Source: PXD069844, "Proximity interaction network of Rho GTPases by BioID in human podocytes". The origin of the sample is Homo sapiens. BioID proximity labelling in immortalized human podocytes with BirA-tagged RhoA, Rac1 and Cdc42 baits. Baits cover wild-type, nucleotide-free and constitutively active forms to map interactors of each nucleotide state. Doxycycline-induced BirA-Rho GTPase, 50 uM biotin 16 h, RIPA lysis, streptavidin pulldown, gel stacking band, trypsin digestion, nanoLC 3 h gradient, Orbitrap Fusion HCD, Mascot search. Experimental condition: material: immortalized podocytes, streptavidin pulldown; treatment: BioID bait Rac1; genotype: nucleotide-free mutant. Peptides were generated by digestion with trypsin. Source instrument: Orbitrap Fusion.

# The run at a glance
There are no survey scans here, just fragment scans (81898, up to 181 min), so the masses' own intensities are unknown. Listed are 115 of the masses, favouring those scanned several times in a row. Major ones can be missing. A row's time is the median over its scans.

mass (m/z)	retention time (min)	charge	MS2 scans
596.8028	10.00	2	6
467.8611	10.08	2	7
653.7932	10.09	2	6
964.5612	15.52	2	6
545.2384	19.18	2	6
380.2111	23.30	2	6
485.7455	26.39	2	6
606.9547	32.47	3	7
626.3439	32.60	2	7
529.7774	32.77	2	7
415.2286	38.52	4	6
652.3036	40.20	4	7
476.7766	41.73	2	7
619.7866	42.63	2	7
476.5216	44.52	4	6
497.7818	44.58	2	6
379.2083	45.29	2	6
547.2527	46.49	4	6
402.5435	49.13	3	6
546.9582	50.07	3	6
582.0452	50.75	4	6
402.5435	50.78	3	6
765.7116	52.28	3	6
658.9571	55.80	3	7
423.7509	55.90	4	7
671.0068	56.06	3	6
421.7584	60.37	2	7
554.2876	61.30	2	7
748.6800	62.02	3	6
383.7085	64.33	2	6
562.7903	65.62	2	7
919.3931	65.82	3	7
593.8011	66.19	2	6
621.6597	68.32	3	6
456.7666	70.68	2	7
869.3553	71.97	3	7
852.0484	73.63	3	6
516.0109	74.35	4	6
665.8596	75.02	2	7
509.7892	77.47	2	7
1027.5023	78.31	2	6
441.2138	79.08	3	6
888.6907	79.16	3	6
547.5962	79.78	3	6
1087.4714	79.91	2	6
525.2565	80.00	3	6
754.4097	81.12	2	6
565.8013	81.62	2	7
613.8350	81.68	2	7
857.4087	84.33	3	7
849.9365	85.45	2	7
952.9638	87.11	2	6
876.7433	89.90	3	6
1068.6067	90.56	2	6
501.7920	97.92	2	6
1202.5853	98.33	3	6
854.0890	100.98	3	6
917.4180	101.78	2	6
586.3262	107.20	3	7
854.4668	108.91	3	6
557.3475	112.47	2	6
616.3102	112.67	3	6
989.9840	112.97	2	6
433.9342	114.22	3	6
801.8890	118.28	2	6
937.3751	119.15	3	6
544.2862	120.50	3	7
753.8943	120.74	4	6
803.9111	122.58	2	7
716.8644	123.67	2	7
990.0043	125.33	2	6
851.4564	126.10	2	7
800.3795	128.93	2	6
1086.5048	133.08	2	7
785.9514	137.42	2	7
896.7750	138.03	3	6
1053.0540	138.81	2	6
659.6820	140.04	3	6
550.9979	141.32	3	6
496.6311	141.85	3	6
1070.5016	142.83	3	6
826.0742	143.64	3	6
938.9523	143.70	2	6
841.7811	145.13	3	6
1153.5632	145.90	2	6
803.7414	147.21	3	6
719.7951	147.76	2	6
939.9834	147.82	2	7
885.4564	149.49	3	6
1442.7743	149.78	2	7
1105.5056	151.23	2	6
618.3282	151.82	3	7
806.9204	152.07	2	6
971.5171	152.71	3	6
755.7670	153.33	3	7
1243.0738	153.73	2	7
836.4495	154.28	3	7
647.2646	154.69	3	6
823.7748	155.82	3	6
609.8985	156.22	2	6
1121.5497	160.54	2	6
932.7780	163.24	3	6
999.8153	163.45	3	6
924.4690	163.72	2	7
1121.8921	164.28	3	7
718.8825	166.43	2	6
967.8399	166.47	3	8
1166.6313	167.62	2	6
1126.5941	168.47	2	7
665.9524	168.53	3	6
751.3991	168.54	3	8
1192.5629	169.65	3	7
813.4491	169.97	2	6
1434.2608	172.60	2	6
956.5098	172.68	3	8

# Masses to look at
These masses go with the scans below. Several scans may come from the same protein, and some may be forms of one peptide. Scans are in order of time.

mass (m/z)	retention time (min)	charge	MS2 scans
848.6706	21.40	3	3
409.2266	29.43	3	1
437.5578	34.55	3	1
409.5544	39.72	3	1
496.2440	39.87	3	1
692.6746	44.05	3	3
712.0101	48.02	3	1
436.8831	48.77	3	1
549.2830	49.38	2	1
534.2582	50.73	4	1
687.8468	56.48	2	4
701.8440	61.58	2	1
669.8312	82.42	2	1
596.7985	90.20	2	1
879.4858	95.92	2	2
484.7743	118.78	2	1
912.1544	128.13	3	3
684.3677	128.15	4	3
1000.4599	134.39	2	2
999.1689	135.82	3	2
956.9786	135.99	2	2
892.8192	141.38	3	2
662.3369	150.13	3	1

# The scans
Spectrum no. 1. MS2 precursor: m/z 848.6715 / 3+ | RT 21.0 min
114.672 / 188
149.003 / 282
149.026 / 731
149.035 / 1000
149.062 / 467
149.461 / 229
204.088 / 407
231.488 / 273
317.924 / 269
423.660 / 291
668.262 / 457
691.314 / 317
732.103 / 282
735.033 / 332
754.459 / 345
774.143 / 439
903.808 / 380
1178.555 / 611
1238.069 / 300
Top candidate: unknown

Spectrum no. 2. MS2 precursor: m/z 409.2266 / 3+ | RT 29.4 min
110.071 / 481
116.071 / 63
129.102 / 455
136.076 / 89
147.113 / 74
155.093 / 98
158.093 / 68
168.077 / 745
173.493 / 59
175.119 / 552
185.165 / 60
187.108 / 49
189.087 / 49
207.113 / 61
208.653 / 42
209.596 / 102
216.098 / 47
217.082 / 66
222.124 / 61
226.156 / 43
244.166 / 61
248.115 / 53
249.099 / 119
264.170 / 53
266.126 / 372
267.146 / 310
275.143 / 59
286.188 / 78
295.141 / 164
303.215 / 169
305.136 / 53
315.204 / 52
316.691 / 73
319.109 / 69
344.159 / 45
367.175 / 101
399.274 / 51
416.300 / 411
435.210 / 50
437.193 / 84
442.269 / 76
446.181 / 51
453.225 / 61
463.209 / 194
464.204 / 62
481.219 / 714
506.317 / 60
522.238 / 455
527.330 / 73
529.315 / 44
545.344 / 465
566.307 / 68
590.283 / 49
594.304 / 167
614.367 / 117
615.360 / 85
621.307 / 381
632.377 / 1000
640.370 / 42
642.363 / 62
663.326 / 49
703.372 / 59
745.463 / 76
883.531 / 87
Top candidate: HQTNISELKR
Confidence: almost certain
Source protein: Band 4.1-like protein 3 (EPB41L3, Q9Y2J2)
Fragment annotation:
y5: 632.377
b4: 481.219
y1: 175.119
H immonium: 110.071
y4: 545.344
y3: 416.300
b2: 266.126
b4-H2O: 463.209
y2: 303.215
b5: 594.304
b2-NH3: 249.099
y5-H2O: 614.367
b3: 367.175
y2-NH3: 286.188
y6: 745.463
y5^2: 316.691
y4-H2O: 527.330
a5: 566.307
y1-NH3: 158.093
internal SE: 217.082
b8-H2O^2: 453.225
b2-H2O: 248.115
y4-H2O^2: 264.170
y3-NH3: 399.274
internal SE-CO: 189.087
b6-H2O: 663.326
internal TN: 216.098
internal QTN: 344.159
y3^2: 208.653

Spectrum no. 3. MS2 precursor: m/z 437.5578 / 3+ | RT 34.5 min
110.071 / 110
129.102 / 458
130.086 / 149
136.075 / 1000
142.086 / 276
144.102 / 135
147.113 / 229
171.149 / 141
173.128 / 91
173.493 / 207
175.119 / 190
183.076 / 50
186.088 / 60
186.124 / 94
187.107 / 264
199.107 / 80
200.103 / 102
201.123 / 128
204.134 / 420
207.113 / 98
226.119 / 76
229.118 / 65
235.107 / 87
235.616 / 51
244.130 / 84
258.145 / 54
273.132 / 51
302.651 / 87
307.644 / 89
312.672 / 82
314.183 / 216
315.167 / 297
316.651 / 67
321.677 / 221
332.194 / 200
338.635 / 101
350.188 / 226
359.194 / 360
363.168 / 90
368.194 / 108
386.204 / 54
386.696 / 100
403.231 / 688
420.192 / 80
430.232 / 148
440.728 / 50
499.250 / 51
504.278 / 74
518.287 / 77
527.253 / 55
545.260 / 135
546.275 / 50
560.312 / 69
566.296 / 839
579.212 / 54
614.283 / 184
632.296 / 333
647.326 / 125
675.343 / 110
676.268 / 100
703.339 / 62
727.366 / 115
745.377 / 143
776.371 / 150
Top candidate: GLTGNPGVQGPEGK
Confidence: less likely
Other contenders: GATSIEK[Carboxymethyl]YDLR [less likely]
The fragments do not clearly separate these candidates.
Fragment annotation (best match):
y1-H2O: 129.102
y2: 204.134
y3-H2O: 315.167
y2-NH3: 187.107
y1: 147.113
y1-NH3: 130.086
y4: 430.232
y2-H2O: 186.124
y5^2: 244.130
y8^2: 386.204
y5-NH3^2: 235.616

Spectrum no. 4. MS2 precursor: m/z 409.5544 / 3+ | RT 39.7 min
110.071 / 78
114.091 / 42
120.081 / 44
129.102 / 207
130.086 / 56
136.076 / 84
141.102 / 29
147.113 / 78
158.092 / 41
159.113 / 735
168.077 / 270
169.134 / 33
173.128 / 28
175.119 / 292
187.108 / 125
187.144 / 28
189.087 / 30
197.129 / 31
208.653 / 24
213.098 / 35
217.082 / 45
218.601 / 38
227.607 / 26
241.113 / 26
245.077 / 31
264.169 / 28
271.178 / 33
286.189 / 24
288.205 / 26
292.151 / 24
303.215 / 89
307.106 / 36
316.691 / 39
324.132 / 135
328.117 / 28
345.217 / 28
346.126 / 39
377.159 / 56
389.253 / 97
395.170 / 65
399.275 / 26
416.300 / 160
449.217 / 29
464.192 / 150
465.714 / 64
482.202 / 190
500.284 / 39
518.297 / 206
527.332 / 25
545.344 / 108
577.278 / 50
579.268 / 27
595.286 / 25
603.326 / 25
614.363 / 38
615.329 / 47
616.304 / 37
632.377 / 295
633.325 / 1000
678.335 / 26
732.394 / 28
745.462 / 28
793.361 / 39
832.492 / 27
Relative to scan 2, this peptide measures about 0.98 Da heavier. Recurring here: that scan's y1, y2, y3, y3^2, y4, y5, y5^2 and y6. Moved by the same mass: scan 2's b4 to 482.202, b5 to 595.286.
Top candidate: HQTN[Deamidated]ISELKR
Confidence: more likely than not
Other contenders: HQ[Deamidated]TNISELKR [less likely]
Localization is not certain.
Source protein: Band 4.1-like protein 3 (EPB41L3, Q9Y2J2)
Fragment annotation (best match):
y5: 632.377
y1: 175.119
b4: 482.202
y3: 416.300
b4-H2O: 464.192
y4: 545.344
y2: 303.215
H immonium: 110.071
b5-H2O: 577.278
y1-NH3: 158.092
y5^2: 316.691
y5-H2O: 614.363
y4-H2O^2: 264.169
y6: 745.462
y3-NH3: 399.275
b5: 595.286
y4-H2O: 527.332
y3^2: 208.653
y2-NH3: 286.189

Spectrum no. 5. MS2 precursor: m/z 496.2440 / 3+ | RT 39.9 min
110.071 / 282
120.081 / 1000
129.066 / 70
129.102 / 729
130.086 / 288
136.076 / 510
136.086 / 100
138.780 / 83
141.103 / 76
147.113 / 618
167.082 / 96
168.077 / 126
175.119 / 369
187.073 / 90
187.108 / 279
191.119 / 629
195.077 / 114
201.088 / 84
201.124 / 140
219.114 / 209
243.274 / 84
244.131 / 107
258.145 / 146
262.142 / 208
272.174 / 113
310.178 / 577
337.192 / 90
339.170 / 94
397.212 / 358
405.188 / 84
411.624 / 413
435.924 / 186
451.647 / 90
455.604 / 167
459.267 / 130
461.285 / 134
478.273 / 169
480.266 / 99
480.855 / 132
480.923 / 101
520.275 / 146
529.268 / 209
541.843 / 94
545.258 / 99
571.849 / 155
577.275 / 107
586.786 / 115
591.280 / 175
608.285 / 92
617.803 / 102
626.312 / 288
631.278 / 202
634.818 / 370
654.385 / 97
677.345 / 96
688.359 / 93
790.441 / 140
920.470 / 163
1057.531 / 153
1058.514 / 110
Top candidate: FAPNHTK[Carboxymethyl]ELEDK
Confidence: less likely
Source protein: Band 4.1-like protein 3 (EPB41L3, Q9Y2J2), if the peptide is right
Fragment annotation:
F immonium: 120.081
y1-H2O: 129.102
a2: 191.119
y1: 147.113
y10^2: 634.818
y1-NH3: 130.086
y10-NH3^2: 626.312
H immonium: 110.071
b2: 219.114
y8^2: 529.268
y2: 262.142
y7: 920.470
y8: 1057.531
y9-H2O^2: 577.275
y2-H2O: 244.131

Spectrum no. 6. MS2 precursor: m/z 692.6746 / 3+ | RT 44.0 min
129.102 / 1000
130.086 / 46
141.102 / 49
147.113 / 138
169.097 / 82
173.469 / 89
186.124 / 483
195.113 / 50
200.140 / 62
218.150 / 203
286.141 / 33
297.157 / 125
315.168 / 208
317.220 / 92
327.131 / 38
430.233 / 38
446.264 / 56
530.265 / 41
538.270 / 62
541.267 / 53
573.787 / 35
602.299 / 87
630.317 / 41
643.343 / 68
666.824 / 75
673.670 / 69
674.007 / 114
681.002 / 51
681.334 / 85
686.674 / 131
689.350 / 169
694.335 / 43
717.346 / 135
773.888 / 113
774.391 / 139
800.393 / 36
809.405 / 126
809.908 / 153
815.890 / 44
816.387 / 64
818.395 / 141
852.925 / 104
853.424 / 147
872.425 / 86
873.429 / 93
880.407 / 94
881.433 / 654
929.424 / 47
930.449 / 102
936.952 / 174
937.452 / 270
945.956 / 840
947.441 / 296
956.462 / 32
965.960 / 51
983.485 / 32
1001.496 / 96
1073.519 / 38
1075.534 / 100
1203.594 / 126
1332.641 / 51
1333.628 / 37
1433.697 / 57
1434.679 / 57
Top candidate: GKEGSALTEGAKEEGGEEVAK
Confidence: almost certain
Source protein: Band 4.1-like protein 3 (EPB41L3, Q9Y2J2)
Fragment annotation:
y1-H2O: 129.102
y19^2: 945.956
y18^2: 881.433
b2: 186.124
y9: 947.441
y19-NH3^2: 937.452
b3: 315.168
y2: 218.150
y19-H2O^2: 936.952
y7: 689.350
y16^2+i: 809.908
y17^2+i: 853.424
y8: 818.395
y15^2+i: 774.391
y1: 147.113
y14^2: 717.346
precursor-H2O^3: 686.674
y12: 1203.594
y16^2: 809.405
b3-H2O: 297.157
y20^3+i: 674.007
y15^2: 773.888
y17^2: 852.925
b10: 930.449
y10: 1075.534
b11: 1001.496
b18^2: 880.407
b9: 873.429
y3: 317.220
y12^2: 602.299
y18-H2O^2: 872.425
b2-NH3: 169.097
y13^2: 666.824
y20^3: 673.670
b7: 643.343
b17^2+i: 816.387
y10^2: 538.270
y2-H2O: 200.140
y14: 1433.697
y4: 446.264
y13: 1332.641
y9-H2O: 929.424
y1-NH3: 130.086
b17^2: 815.890
b14^2: 694.335
b6: 530.265
y8-H2O: 800.393
y11^2: 573.787
b11-H2O: 983.485
b20-H2O^2: 956.462

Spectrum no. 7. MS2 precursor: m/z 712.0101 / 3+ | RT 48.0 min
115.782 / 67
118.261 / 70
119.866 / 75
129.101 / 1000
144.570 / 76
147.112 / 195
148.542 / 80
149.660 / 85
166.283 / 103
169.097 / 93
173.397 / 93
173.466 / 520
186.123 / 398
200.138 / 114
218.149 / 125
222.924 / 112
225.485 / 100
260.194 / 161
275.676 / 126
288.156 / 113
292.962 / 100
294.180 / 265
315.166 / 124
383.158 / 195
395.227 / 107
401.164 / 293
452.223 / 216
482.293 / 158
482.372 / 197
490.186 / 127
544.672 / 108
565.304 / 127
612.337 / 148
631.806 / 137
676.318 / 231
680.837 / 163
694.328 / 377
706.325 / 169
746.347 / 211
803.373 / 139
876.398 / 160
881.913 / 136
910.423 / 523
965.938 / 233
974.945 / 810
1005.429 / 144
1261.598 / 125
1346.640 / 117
Top candidate: none found

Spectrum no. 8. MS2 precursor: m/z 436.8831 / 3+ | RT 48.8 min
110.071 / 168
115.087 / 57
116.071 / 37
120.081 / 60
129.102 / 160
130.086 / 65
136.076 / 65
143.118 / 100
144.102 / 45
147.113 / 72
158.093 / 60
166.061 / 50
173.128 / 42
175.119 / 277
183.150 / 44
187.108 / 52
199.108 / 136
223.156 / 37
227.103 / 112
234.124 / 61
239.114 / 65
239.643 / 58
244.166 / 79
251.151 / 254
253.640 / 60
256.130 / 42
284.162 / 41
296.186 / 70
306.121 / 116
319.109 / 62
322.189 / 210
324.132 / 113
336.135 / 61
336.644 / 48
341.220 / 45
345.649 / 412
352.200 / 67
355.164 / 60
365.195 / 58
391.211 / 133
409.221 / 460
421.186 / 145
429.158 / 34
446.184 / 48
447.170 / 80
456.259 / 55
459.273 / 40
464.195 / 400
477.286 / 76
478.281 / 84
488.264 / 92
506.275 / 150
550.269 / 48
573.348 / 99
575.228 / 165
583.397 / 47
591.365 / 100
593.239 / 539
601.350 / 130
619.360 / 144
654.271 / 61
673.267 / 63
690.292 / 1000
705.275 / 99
Top candidate: LHTGPLPEQC[Carboxymethyl]R
Confidence: almost certain
Source protein: Mediator of RNA polymerase II transcription subunit 19 (MED19, A0JLT2)
Fragment annotation:
y5: 690.292
y4: 593.239
b4: 409.221
y5^2: 345.649
y3: 464.195
y1: 175.119
b2: 251.151
H immonium: 110.071
y4-H2O: 575.228
b5: 506.275
b6: 619.360
internal PE-CO: 199.108
b4-H2O: 391.211
b6-H2O: 601.350
internal PE: 227.103
a6: 591.365
b5-H2O: 488.264
a5: 478.281
y3-NH3: 447.170
b3: 352.200
internal HT: 239.114
y5-NH3: 673.267
y2-NH3: 319.109
y2: 336.135
internal PEQ: 355.164
y1-NH3: 158.093
b5^2: 253.640
y5-H2O^2: 336.644
y3-H2O: 446.184
internal TGP: 256.130
a2: 223.156

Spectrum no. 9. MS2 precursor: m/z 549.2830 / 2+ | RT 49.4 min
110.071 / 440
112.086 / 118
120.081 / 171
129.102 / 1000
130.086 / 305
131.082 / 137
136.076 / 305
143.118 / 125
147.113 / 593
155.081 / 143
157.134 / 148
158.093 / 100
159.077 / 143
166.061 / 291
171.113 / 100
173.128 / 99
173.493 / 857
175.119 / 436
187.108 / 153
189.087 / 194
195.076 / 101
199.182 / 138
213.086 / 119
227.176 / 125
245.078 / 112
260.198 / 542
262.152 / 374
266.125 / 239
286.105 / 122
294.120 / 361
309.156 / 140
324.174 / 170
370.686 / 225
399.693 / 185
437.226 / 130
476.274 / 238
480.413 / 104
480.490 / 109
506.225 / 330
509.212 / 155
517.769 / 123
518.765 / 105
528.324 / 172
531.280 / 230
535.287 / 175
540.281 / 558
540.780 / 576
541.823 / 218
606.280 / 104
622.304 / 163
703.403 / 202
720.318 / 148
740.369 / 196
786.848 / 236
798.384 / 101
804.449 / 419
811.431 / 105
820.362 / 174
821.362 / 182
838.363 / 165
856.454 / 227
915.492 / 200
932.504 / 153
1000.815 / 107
Top candidate: [Formyl]-HQTNISELK
Confidence: highly likely
Source protein: Band 4.1-like protein 3 (EPB41L3, Q9Y2J2)
Fragment annotation:
y1-H2O: 129.102
y1: 147.113
precursor-NH3^2: 540.780
precursor-H2O^2: 540.281
y2: 260.198
H immonium: 110.071
y7: 804.449
b2: 294.120
y1-NH3: 130.086
b1: 166.061
a2: 266.125
y4: 476.274
y6: 703.403
y8-NH3: 915.492
b7-H2O+i: 821.362
b7-H2O: 820.362
b7: 838.363
b5: 622.304
b4: 509.212
y8: 932.504

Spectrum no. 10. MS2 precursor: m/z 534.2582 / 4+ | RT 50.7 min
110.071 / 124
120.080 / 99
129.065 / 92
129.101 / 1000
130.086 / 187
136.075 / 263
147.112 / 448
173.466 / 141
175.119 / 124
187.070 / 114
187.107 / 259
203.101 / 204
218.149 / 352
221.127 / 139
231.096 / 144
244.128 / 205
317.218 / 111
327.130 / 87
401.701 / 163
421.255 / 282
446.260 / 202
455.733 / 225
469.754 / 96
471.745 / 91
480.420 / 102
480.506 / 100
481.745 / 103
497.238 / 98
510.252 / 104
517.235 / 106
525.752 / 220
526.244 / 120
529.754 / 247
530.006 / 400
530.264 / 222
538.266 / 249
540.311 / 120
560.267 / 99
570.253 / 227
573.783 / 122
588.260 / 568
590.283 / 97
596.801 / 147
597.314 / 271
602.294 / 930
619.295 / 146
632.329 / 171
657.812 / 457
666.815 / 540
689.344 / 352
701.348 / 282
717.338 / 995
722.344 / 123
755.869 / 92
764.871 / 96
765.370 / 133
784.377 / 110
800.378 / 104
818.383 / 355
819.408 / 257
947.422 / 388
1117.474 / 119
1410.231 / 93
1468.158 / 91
Against scan 6, the neutral mass is about 58.00 Da heavier. Recurring here: that scan's y7, y8, y9, y10^2, y11^2, y12^2, y13^2 and y14^2. Moved by the same mass: that scan's b2 to 244.128, b6 to 588.260, b7 to 701.348.
Top candidate: GK[Carboxymethyl]EGSALTEGAKEEGGEEVAK
Confidence: more likely than not
Source protein: Band 4.1-like protein 3 (EPB41L3, Q9Y2J2), if the peptide is right
Fragment annotation:
y1-H2O: 129.101
y14^2: 717.338
y12^2: 602.294
b6: 588.260
y13^2: 666.815
y13-H2O^2: 657.812
y1: 147.112
precursor-NH3^4: 530.006
y9: 947.422
y8: 818.383
y2: 218.149
y7: 689.344
b7: 701.348
y10^2: 538.266
precursor-H2O^4: 529.754
b6-H2O: 570.253
b2: 244.128
internal TE-CO: 203.101
y4: 446.260
y1-NH3: 130.086
y6: 632.329
b8^2: 401.701
internal TE: 231.096
y15-NH3^2: 765.370
y11^2: 573.783
internal EG: 187.070
y3: 317.218
b8-H2O: 784.377
y8-H2O: 800.378
a6: 560.267
y15-H2O^2: 764.871
internal GA: 129.065

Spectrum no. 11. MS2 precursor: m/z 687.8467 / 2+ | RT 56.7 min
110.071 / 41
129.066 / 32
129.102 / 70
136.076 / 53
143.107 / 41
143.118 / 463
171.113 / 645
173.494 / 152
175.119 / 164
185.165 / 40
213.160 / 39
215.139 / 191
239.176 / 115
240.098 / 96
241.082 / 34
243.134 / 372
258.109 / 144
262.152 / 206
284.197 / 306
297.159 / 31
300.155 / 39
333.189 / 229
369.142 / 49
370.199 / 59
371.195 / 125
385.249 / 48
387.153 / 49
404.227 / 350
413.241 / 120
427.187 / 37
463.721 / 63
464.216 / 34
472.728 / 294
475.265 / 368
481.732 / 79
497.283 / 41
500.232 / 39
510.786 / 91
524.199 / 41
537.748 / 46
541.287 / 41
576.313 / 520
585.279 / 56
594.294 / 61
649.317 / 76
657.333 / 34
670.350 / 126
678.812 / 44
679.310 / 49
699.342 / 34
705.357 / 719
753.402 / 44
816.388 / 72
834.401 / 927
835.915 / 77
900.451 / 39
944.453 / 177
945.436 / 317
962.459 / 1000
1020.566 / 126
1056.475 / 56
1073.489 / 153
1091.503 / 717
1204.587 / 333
Top candidate: AVLEQEETAAASR
Confidence: almost certain
Source protein: Band 4.1-like protein 3 (EPB41L3, Q9Y2J2)
Fragment annotation:
y9: 962.459
y8: 834.401
y7: 705.357
y10: 1091.503
b2: 171.113
y6: 576.313
a2: 143.118
internal LE: 243.134
y5: 475.265
y4: 404.227
y11: 1204.587
y9-NH3: 945.436
b3: 284.197
y9-H2O^2: 472.728
y3: 333.189
y2: 262.152
internal LE-CO: 215.139
y9-H2O: 944.453
y1: 175.119
y10-H2O: 1073.489
internal EQ: 258.109
b6: 670.350
internal LEQ: 371.195
b4: 413.241
internal EQ-H2O: 240.098
y9^2: 481.732
y8-H2O: 816.388
internal EQE: 387.153
internal EQE-H2O: 369.142
a4: 385.249
internal VL-CO: 185.165
internal VL: 213.160

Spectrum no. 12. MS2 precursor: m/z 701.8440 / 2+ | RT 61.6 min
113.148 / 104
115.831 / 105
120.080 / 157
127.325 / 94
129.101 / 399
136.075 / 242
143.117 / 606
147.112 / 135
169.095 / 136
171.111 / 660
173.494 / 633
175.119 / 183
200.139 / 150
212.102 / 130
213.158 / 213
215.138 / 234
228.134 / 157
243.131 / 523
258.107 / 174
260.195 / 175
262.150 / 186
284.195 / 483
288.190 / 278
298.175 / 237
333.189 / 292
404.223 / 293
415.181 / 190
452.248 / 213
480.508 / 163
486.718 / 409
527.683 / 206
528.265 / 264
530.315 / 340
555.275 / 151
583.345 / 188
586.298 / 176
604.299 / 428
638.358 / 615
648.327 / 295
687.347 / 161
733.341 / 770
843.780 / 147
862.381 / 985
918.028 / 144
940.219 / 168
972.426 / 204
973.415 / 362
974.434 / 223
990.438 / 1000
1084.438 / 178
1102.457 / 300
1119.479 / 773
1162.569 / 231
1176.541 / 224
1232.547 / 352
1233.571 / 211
Compared with scan 11, this peptide measures about 27.99 Da heavier. The peaks in common include scan 11's b2, b3, y1, y2 and y4. Shifted by that mass: that scan's y6 to 604.299, y7 to 733.341, y8 to 862.381, y9 to 990.438, y10 to 1119.479.
Top candidate: AVLEQEET[Formyl]AAASR
Confidence: highly likely
Source protein: Band 4.1-like protein 3 (EPB41L3, Q9Y2J2)
Fragment annotation:
y9: 990.438
y8: 862.381
y10: 1119.479
y7: 733.341
b2: 171.111
a2: 143.117
internal LE: 243.131
b3: 284.195
y6: 604.299
y9-H2O^2: 486.718
y9-NH3: 973.415
y10-NH3: 1102.457
y4: 404.223
internal LE-CO: 215.138
internal VL: 213.158
y9-H2O: 972.426
y2: 262.150
y1: 175.119
internal EQ: 258.107

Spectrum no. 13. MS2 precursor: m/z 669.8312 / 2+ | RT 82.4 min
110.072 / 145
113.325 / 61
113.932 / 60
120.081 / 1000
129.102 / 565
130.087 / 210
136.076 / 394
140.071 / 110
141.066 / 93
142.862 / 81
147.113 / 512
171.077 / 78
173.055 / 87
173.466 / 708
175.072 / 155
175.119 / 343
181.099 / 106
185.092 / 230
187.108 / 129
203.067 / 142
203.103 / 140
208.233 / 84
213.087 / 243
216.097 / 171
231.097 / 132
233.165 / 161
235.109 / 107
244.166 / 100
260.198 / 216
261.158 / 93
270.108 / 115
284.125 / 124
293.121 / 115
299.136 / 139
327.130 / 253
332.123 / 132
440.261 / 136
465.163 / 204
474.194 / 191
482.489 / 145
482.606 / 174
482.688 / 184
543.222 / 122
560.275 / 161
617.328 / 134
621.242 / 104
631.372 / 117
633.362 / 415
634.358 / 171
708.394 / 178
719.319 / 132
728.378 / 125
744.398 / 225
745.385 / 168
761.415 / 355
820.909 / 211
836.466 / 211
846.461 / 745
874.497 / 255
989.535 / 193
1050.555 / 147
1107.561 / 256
Top candidate: DSFDLQGQSTLK
Confidence: almost certain
Source protein: Synaptojanin-1 (SYNJ1, O43426)
Fragment annotation:
F immonium: 120.081
y1-H2O: 129.102
y1: 147.113
y6: 633.362
y7: 761.415
y8: 874.497
y7-NH3: 744.398
y2: 260.198
y1-NH3: 130.087
b4: 465.163
y9: 989.535
a2: 175.072
b2: 203.067
b3-H2O: 332.123

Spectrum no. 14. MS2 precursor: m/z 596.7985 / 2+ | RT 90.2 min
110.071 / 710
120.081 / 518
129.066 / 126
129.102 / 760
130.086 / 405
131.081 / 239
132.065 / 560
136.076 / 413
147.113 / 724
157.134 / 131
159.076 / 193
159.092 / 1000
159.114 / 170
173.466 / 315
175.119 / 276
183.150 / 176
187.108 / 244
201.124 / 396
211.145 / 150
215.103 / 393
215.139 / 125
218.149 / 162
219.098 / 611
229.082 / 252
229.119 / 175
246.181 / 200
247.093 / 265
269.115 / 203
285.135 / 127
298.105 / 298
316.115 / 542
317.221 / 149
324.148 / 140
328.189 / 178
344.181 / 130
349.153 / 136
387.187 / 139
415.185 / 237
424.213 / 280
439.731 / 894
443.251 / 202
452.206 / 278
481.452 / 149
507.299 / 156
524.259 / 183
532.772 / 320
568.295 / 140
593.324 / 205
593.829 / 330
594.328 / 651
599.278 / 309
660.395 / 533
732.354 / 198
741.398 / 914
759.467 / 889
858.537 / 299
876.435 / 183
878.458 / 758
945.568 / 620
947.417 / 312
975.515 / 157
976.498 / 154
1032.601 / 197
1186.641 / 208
Top candidate: GAWHFSFNVK
Confidence: almost certain
Source protein: Band 4.1-like protein 3 (EPB41L3, Q9Y2J2)
Fragment annotation:
W immonium: 159.092
y6: 741.398
y7^2: 439.731
y1-H2O: 129.102
y7: 878.458
y1: 147.113
H immonium: 110.071
y5: 594.328
F immonium: 120.081
y1-NH3: 130.086
y8^2: 532.772
b8: 947.417
b5: 599.278
a4: 424.213
b4: 452.206
y2: 246.181
y8-NH3^2: 524.259
y4: 507.299
y9^2: 568.295
internal WH: 324.148
internal SFN: 349.153
internal HF: 285.135
b2: 129.066

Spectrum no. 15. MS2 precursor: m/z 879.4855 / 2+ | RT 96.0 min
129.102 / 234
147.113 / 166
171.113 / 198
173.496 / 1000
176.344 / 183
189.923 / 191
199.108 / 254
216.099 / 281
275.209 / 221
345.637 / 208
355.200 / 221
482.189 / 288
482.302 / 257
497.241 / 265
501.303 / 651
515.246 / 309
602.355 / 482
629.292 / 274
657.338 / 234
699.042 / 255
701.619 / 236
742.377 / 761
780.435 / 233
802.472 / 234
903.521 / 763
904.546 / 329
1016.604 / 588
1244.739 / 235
Top candidate: [Formyl]-GISQTNLITTVTPEKK
Confidence: highly likely
Source protein: Band 4.1-like protein 3 (EPB41L3, Q9Y2J2)
Fragment annotation:
y8: 903.521
b7: 742.377
y4: 501.303
y9: 1016.604
y5: 602.355
b5: 515.246
internal SQ: 216.099
b6: 629.292
b5-H2O: 497.241
b2: 199.108
y7: 802.472
y1-H2O: 129.102
y14^2: 780.435
y2: 275.209
internal PEK: 355.200
a2: 171.113
y1: 147.113

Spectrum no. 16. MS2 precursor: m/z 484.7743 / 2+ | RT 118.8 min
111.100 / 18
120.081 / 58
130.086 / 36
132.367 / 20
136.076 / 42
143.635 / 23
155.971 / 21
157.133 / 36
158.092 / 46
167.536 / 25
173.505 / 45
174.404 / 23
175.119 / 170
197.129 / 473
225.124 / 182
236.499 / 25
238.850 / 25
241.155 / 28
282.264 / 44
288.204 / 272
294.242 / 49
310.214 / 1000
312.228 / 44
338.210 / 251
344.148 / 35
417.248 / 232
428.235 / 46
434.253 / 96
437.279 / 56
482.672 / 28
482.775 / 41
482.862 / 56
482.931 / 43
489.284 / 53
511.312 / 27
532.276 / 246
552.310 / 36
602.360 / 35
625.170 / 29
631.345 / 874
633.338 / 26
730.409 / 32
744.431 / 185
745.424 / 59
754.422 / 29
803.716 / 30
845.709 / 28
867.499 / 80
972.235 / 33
Top candidate: [Gln->pyro-Glu]-QLLVEVER
Confidence: almost certain
Source protein: Toll-like receptor 4 (TLR4, O00206)
Fragment annotation:
a3: 310.214
y5: 631.345
a2: 197.129
b3: 338.210
y4: 532.276
y6: 744.431
b2: 225.124
y1: 175.119
b4: 437.279
y1-NH3: 158.092

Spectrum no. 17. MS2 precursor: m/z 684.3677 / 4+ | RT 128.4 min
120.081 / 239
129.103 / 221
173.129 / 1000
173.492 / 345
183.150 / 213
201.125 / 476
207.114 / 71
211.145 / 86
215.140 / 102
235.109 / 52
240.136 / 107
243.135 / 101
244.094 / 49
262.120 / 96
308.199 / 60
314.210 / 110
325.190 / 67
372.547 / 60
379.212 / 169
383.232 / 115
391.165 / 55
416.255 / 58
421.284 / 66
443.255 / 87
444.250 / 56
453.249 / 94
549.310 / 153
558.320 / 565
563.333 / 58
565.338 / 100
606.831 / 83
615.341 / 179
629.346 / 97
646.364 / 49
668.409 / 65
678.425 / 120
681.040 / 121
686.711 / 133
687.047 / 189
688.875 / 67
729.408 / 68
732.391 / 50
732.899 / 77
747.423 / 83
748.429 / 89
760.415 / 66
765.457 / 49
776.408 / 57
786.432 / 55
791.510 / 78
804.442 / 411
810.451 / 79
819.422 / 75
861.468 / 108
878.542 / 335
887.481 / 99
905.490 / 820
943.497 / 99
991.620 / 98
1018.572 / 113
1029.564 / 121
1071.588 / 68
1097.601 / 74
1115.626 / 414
Top candidate: no confident match

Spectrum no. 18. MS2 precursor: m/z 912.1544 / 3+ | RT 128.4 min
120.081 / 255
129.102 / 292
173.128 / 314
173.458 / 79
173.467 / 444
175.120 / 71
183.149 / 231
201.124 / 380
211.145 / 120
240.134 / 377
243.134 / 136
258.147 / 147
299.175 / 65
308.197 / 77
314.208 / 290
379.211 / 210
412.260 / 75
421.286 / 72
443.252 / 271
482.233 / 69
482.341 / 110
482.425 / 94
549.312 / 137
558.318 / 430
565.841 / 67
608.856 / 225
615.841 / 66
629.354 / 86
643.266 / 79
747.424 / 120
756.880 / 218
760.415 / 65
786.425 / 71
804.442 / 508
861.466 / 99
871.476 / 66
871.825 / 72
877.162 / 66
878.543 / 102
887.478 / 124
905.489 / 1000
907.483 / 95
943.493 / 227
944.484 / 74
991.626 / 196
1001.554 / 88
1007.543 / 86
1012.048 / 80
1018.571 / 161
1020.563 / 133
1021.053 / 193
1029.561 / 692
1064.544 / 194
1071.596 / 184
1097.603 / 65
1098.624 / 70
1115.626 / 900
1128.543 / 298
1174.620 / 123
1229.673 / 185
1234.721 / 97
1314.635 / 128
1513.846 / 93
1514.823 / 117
Top candidate: unidentified

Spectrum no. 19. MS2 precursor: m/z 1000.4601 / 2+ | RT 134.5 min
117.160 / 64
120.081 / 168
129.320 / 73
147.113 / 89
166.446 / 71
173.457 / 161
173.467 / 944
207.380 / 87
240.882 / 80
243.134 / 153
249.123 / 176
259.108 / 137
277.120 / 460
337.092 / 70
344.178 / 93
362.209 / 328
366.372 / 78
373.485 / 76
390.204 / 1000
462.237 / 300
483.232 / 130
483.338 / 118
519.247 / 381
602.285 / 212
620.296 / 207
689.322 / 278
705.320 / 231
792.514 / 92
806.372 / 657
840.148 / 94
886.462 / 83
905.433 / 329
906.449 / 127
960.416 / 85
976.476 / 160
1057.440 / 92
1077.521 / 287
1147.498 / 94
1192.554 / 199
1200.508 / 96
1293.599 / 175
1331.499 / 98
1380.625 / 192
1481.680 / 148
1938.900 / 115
Top candidate: [Formyl]-TFLETSTDTAVTNEWEK
Confidence: highly likely
Source protein: Band 4.1-like protein 3 (EPB41L3, Q9Y2J2)
Fragment annotation:
b3: 390.204
y6: 806.372
b2: 277.120
b4: 519.247
y7: 905.433
a3: 362.209
y3: 462.237
y9: 1077.521
b6-H2O: 689.322
y5: 705.320
b5-H2O: 602.285
b5: 620.296
y10: 1192.554
y12: 1380.625
a2: 249.123
y11: 1293.599
F immonium: 120.081
y8: 976.476
internal LE: 243.134
y13: 1481.680
b2-H2O: 259.108
y1: 147.113

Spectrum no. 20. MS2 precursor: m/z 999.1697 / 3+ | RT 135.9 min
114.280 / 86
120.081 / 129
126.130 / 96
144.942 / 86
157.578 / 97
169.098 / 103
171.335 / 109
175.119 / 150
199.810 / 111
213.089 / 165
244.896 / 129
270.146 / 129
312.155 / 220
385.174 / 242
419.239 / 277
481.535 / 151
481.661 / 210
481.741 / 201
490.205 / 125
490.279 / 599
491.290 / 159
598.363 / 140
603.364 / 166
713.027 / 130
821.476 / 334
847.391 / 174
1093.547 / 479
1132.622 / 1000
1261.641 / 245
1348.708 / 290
Top candidate: KNQFQAFTQPATDGLSEPDVFAIAPFR
Confidence: highly likely
Source protein: Uncharacterized protein FLJ45252 (Q6ZSR9)
Fragment annotation:
y10: 1132.622
y4: 490.279
b9: 1093.547
y7: 821.476
y12: 1348.708
y3: 419.239
b11: 1261.641
internal PATD: 385.174
internal PDV: 312.155
y5: 603.364
internal PD: 213.089
y1: 175.119
F immonium: 120.081
internal PAT: 270.146
internal PA: 169.098

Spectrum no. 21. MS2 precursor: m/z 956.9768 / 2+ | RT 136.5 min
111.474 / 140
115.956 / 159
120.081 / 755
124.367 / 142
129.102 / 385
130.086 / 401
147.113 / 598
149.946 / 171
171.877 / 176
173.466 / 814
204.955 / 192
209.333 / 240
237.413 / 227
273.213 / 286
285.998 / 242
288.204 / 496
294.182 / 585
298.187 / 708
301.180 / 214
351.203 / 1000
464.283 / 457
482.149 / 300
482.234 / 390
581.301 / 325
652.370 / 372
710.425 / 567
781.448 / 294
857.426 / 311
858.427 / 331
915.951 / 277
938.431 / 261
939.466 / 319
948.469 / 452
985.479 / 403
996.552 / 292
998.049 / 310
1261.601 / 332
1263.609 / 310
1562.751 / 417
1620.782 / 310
Top candidate: [Formyl]-IRPGEFEQFESTIGFK
Confidence: more likely than not
Source protein: Band 4.1-like protein 3 (EPB41L3, Q9Y2J2), if the peptide is right
Fragment annotation:
y3: 351.203
F immonium: 120.081
b2: 298.187
y1: 147.113
y2: 294.182
y4: 464.283
precursor-NH3^2: 948.469
b13: 1562.751
b8: 985.479
y1-NH3: 130.086
y1-H2O: 129.102
y6: 652.370
b10: 1261.601
b7+i: 858.427
b5: 581.301
b7: 857.426

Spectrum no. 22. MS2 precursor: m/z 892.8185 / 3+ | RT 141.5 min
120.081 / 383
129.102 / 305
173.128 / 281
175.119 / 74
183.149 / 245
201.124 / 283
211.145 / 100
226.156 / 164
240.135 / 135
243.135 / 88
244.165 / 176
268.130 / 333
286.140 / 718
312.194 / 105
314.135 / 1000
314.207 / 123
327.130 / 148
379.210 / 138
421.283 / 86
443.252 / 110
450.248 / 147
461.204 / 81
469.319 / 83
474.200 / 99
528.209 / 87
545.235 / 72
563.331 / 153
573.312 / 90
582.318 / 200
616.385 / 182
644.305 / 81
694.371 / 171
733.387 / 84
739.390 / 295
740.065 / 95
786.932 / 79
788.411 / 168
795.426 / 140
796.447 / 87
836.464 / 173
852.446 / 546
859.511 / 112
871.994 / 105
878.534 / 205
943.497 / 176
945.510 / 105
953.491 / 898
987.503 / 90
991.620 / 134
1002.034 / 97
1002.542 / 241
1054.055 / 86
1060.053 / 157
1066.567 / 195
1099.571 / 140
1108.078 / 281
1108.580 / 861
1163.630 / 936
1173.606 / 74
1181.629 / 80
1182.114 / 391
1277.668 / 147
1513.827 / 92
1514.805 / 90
Top candidate: SLIEKPPILSSSFNPITGTMLAGFR
Confidence: almost certain
Source protein: Mediator of RNA polymerase II transcription subunit 19 (MED19, A0JLT2)
Fragment annotation:
y11: 1163.630
y9: 953.491
y8: 852.446
y22^2: 1182.114
F immonium: 120.081
b2: 201.124
a2: 173.128
internal PI-CO: 183.149
b8: 878.534
y11^2: 582.318
y10: 1066.567
y6: 694.371
internal KP: 226.156
y5: 563.331
y4: 450.248
y12: 1277.668
y7: 795.426
y3: 379.210
b9: 991.620
b3: 314.207
b4: 443.252
internal PIT: 312.194
internal PI: 211.145
b14: 1513.827
y11-H2O^2: 573.312
internal IE: 243.135
internal PPIL: 421.283
y22-NH3^2: 1173.606
y1: 175.119

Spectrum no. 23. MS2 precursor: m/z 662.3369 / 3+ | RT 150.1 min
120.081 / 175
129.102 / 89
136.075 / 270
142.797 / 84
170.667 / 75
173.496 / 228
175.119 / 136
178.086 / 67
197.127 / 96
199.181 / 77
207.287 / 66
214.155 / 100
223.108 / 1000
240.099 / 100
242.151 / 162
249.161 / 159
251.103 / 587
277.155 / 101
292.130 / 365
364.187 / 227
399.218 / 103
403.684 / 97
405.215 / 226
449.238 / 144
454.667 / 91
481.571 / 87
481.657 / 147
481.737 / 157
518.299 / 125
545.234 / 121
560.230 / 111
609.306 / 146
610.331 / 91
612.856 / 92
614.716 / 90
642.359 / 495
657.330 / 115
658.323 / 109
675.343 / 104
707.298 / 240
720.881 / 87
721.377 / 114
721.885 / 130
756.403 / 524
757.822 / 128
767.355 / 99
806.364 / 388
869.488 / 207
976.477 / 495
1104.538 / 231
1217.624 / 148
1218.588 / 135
Top candidate: SYLYQILQGIVFC[Carboxymethyl]HSR
Confidence: almost certain
Source protein: Cyclin-dependent kinase 1 (CDK1, P06493)
Fragment annotation:
a2: 223.108
b2: 251.103
y8: 976.477
y6: 806.364
internal YQ: 292.130
Y immonium: 136.075
y5: 707.298
y9: 1104.538
b3: 364.187
internal LYQ: 405.215
F immonium: 120.081
internal QI: 242.151
internal YL-CO: 249.161
y10: 1217.624
y10^2: 609.306
y1: 175.119
y12-NH3^2+i: 721.885
internal LYQI: 518.299
y11-NH3^2: 657.330
y12-NH3^2: 721.377
y4: 560.230
internal YL: 277.155
internal QI-CO: 214.155
y6^2: 403.684
y12-H2O^2: 720.881

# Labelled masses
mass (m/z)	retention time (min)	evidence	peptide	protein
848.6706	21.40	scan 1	no label	-
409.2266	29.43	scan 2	HQTNISELKR	EPB41L3
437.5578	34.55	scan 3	GLTGNPGVQGPEGK (only a guess)	-
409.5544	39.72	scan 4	HQTN[Deamidated]ISELKR (site uncertain)	EPB41L3
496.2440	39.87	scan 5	FAPNHTK[Carboxymethyl]ELEDK (only a guess)	EPB41L3, if the peptide is right
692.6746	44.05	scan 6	GKEGSALTEGAKEEGGEEVAK	EPB41L3
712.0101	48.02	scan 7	no label	-
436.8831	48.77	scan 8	LHTGPLPEQC[Carboxymethyl]R	MED19
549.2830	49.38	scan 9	[Formyl]-HQTNISELK	EPB41L3
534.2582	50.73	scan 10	GK[Carboxymethyl]EGSALTEGAKEEGGEEVAK (uncertain)	EPB41L3, if the peptide is right
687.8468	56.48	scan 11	AVLEQEETAAASR	EPB41L3
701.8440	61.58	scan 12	AVLEQEET[Formyl]AAASR	EPB41L3
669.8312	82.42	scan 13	DSFDLQGQSTLK	SYNJ1
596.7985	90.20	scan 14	GAWHFSFNVK	EPB41L3
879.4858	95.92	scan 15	[Formyl]-GISQTNLITTVTPEKK	EPB41L3
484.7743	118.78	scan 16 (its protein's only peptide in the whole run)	[Gln->pyro-Glu]-QLLVEVER	TLR4 (rests on one peptide)
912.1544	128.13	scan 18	no label	-
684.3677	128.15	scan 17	no label	-
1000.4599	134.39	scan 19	[Formyl]-TFLETSTDTAVTNEWEK	EPB41L3
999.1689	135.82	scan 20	KNQFQAFTQPATDGLSEPDVFAIAPFR	Uncharacterized protein FLJ45252 (Q6ZSR9)
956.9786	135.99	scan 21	[Formyl]-IRPGEFEQFESTIGFK (uncertain)	EPB41L3, if the peptide is right
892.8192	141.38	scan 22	SLIEKPPILSSSFNPITGTMLAGFR	MED19
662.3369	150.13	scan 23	SYLYQILQGIVFC[Carboxymethyl]HSR	CDK1

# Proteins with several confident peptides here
- Scans 2, 4, 6, 9, 11, 12, 14, 15 and 19: 7 peptides of Band 4.1-like protein 3 (EPB41L3, Q9Y2J2). These scans cover residues 178-187, 458-473, 731-757 and 891-924 of its 1087 residues. Scans 5, 10 and 21 may belong here too.
- Scans 8 and 22: 2 peptides of Mediator of RNA polymerase II transcription subunit 19 (MED19, A0JLT2). These scans cover residues 129-164 of its 244 residues.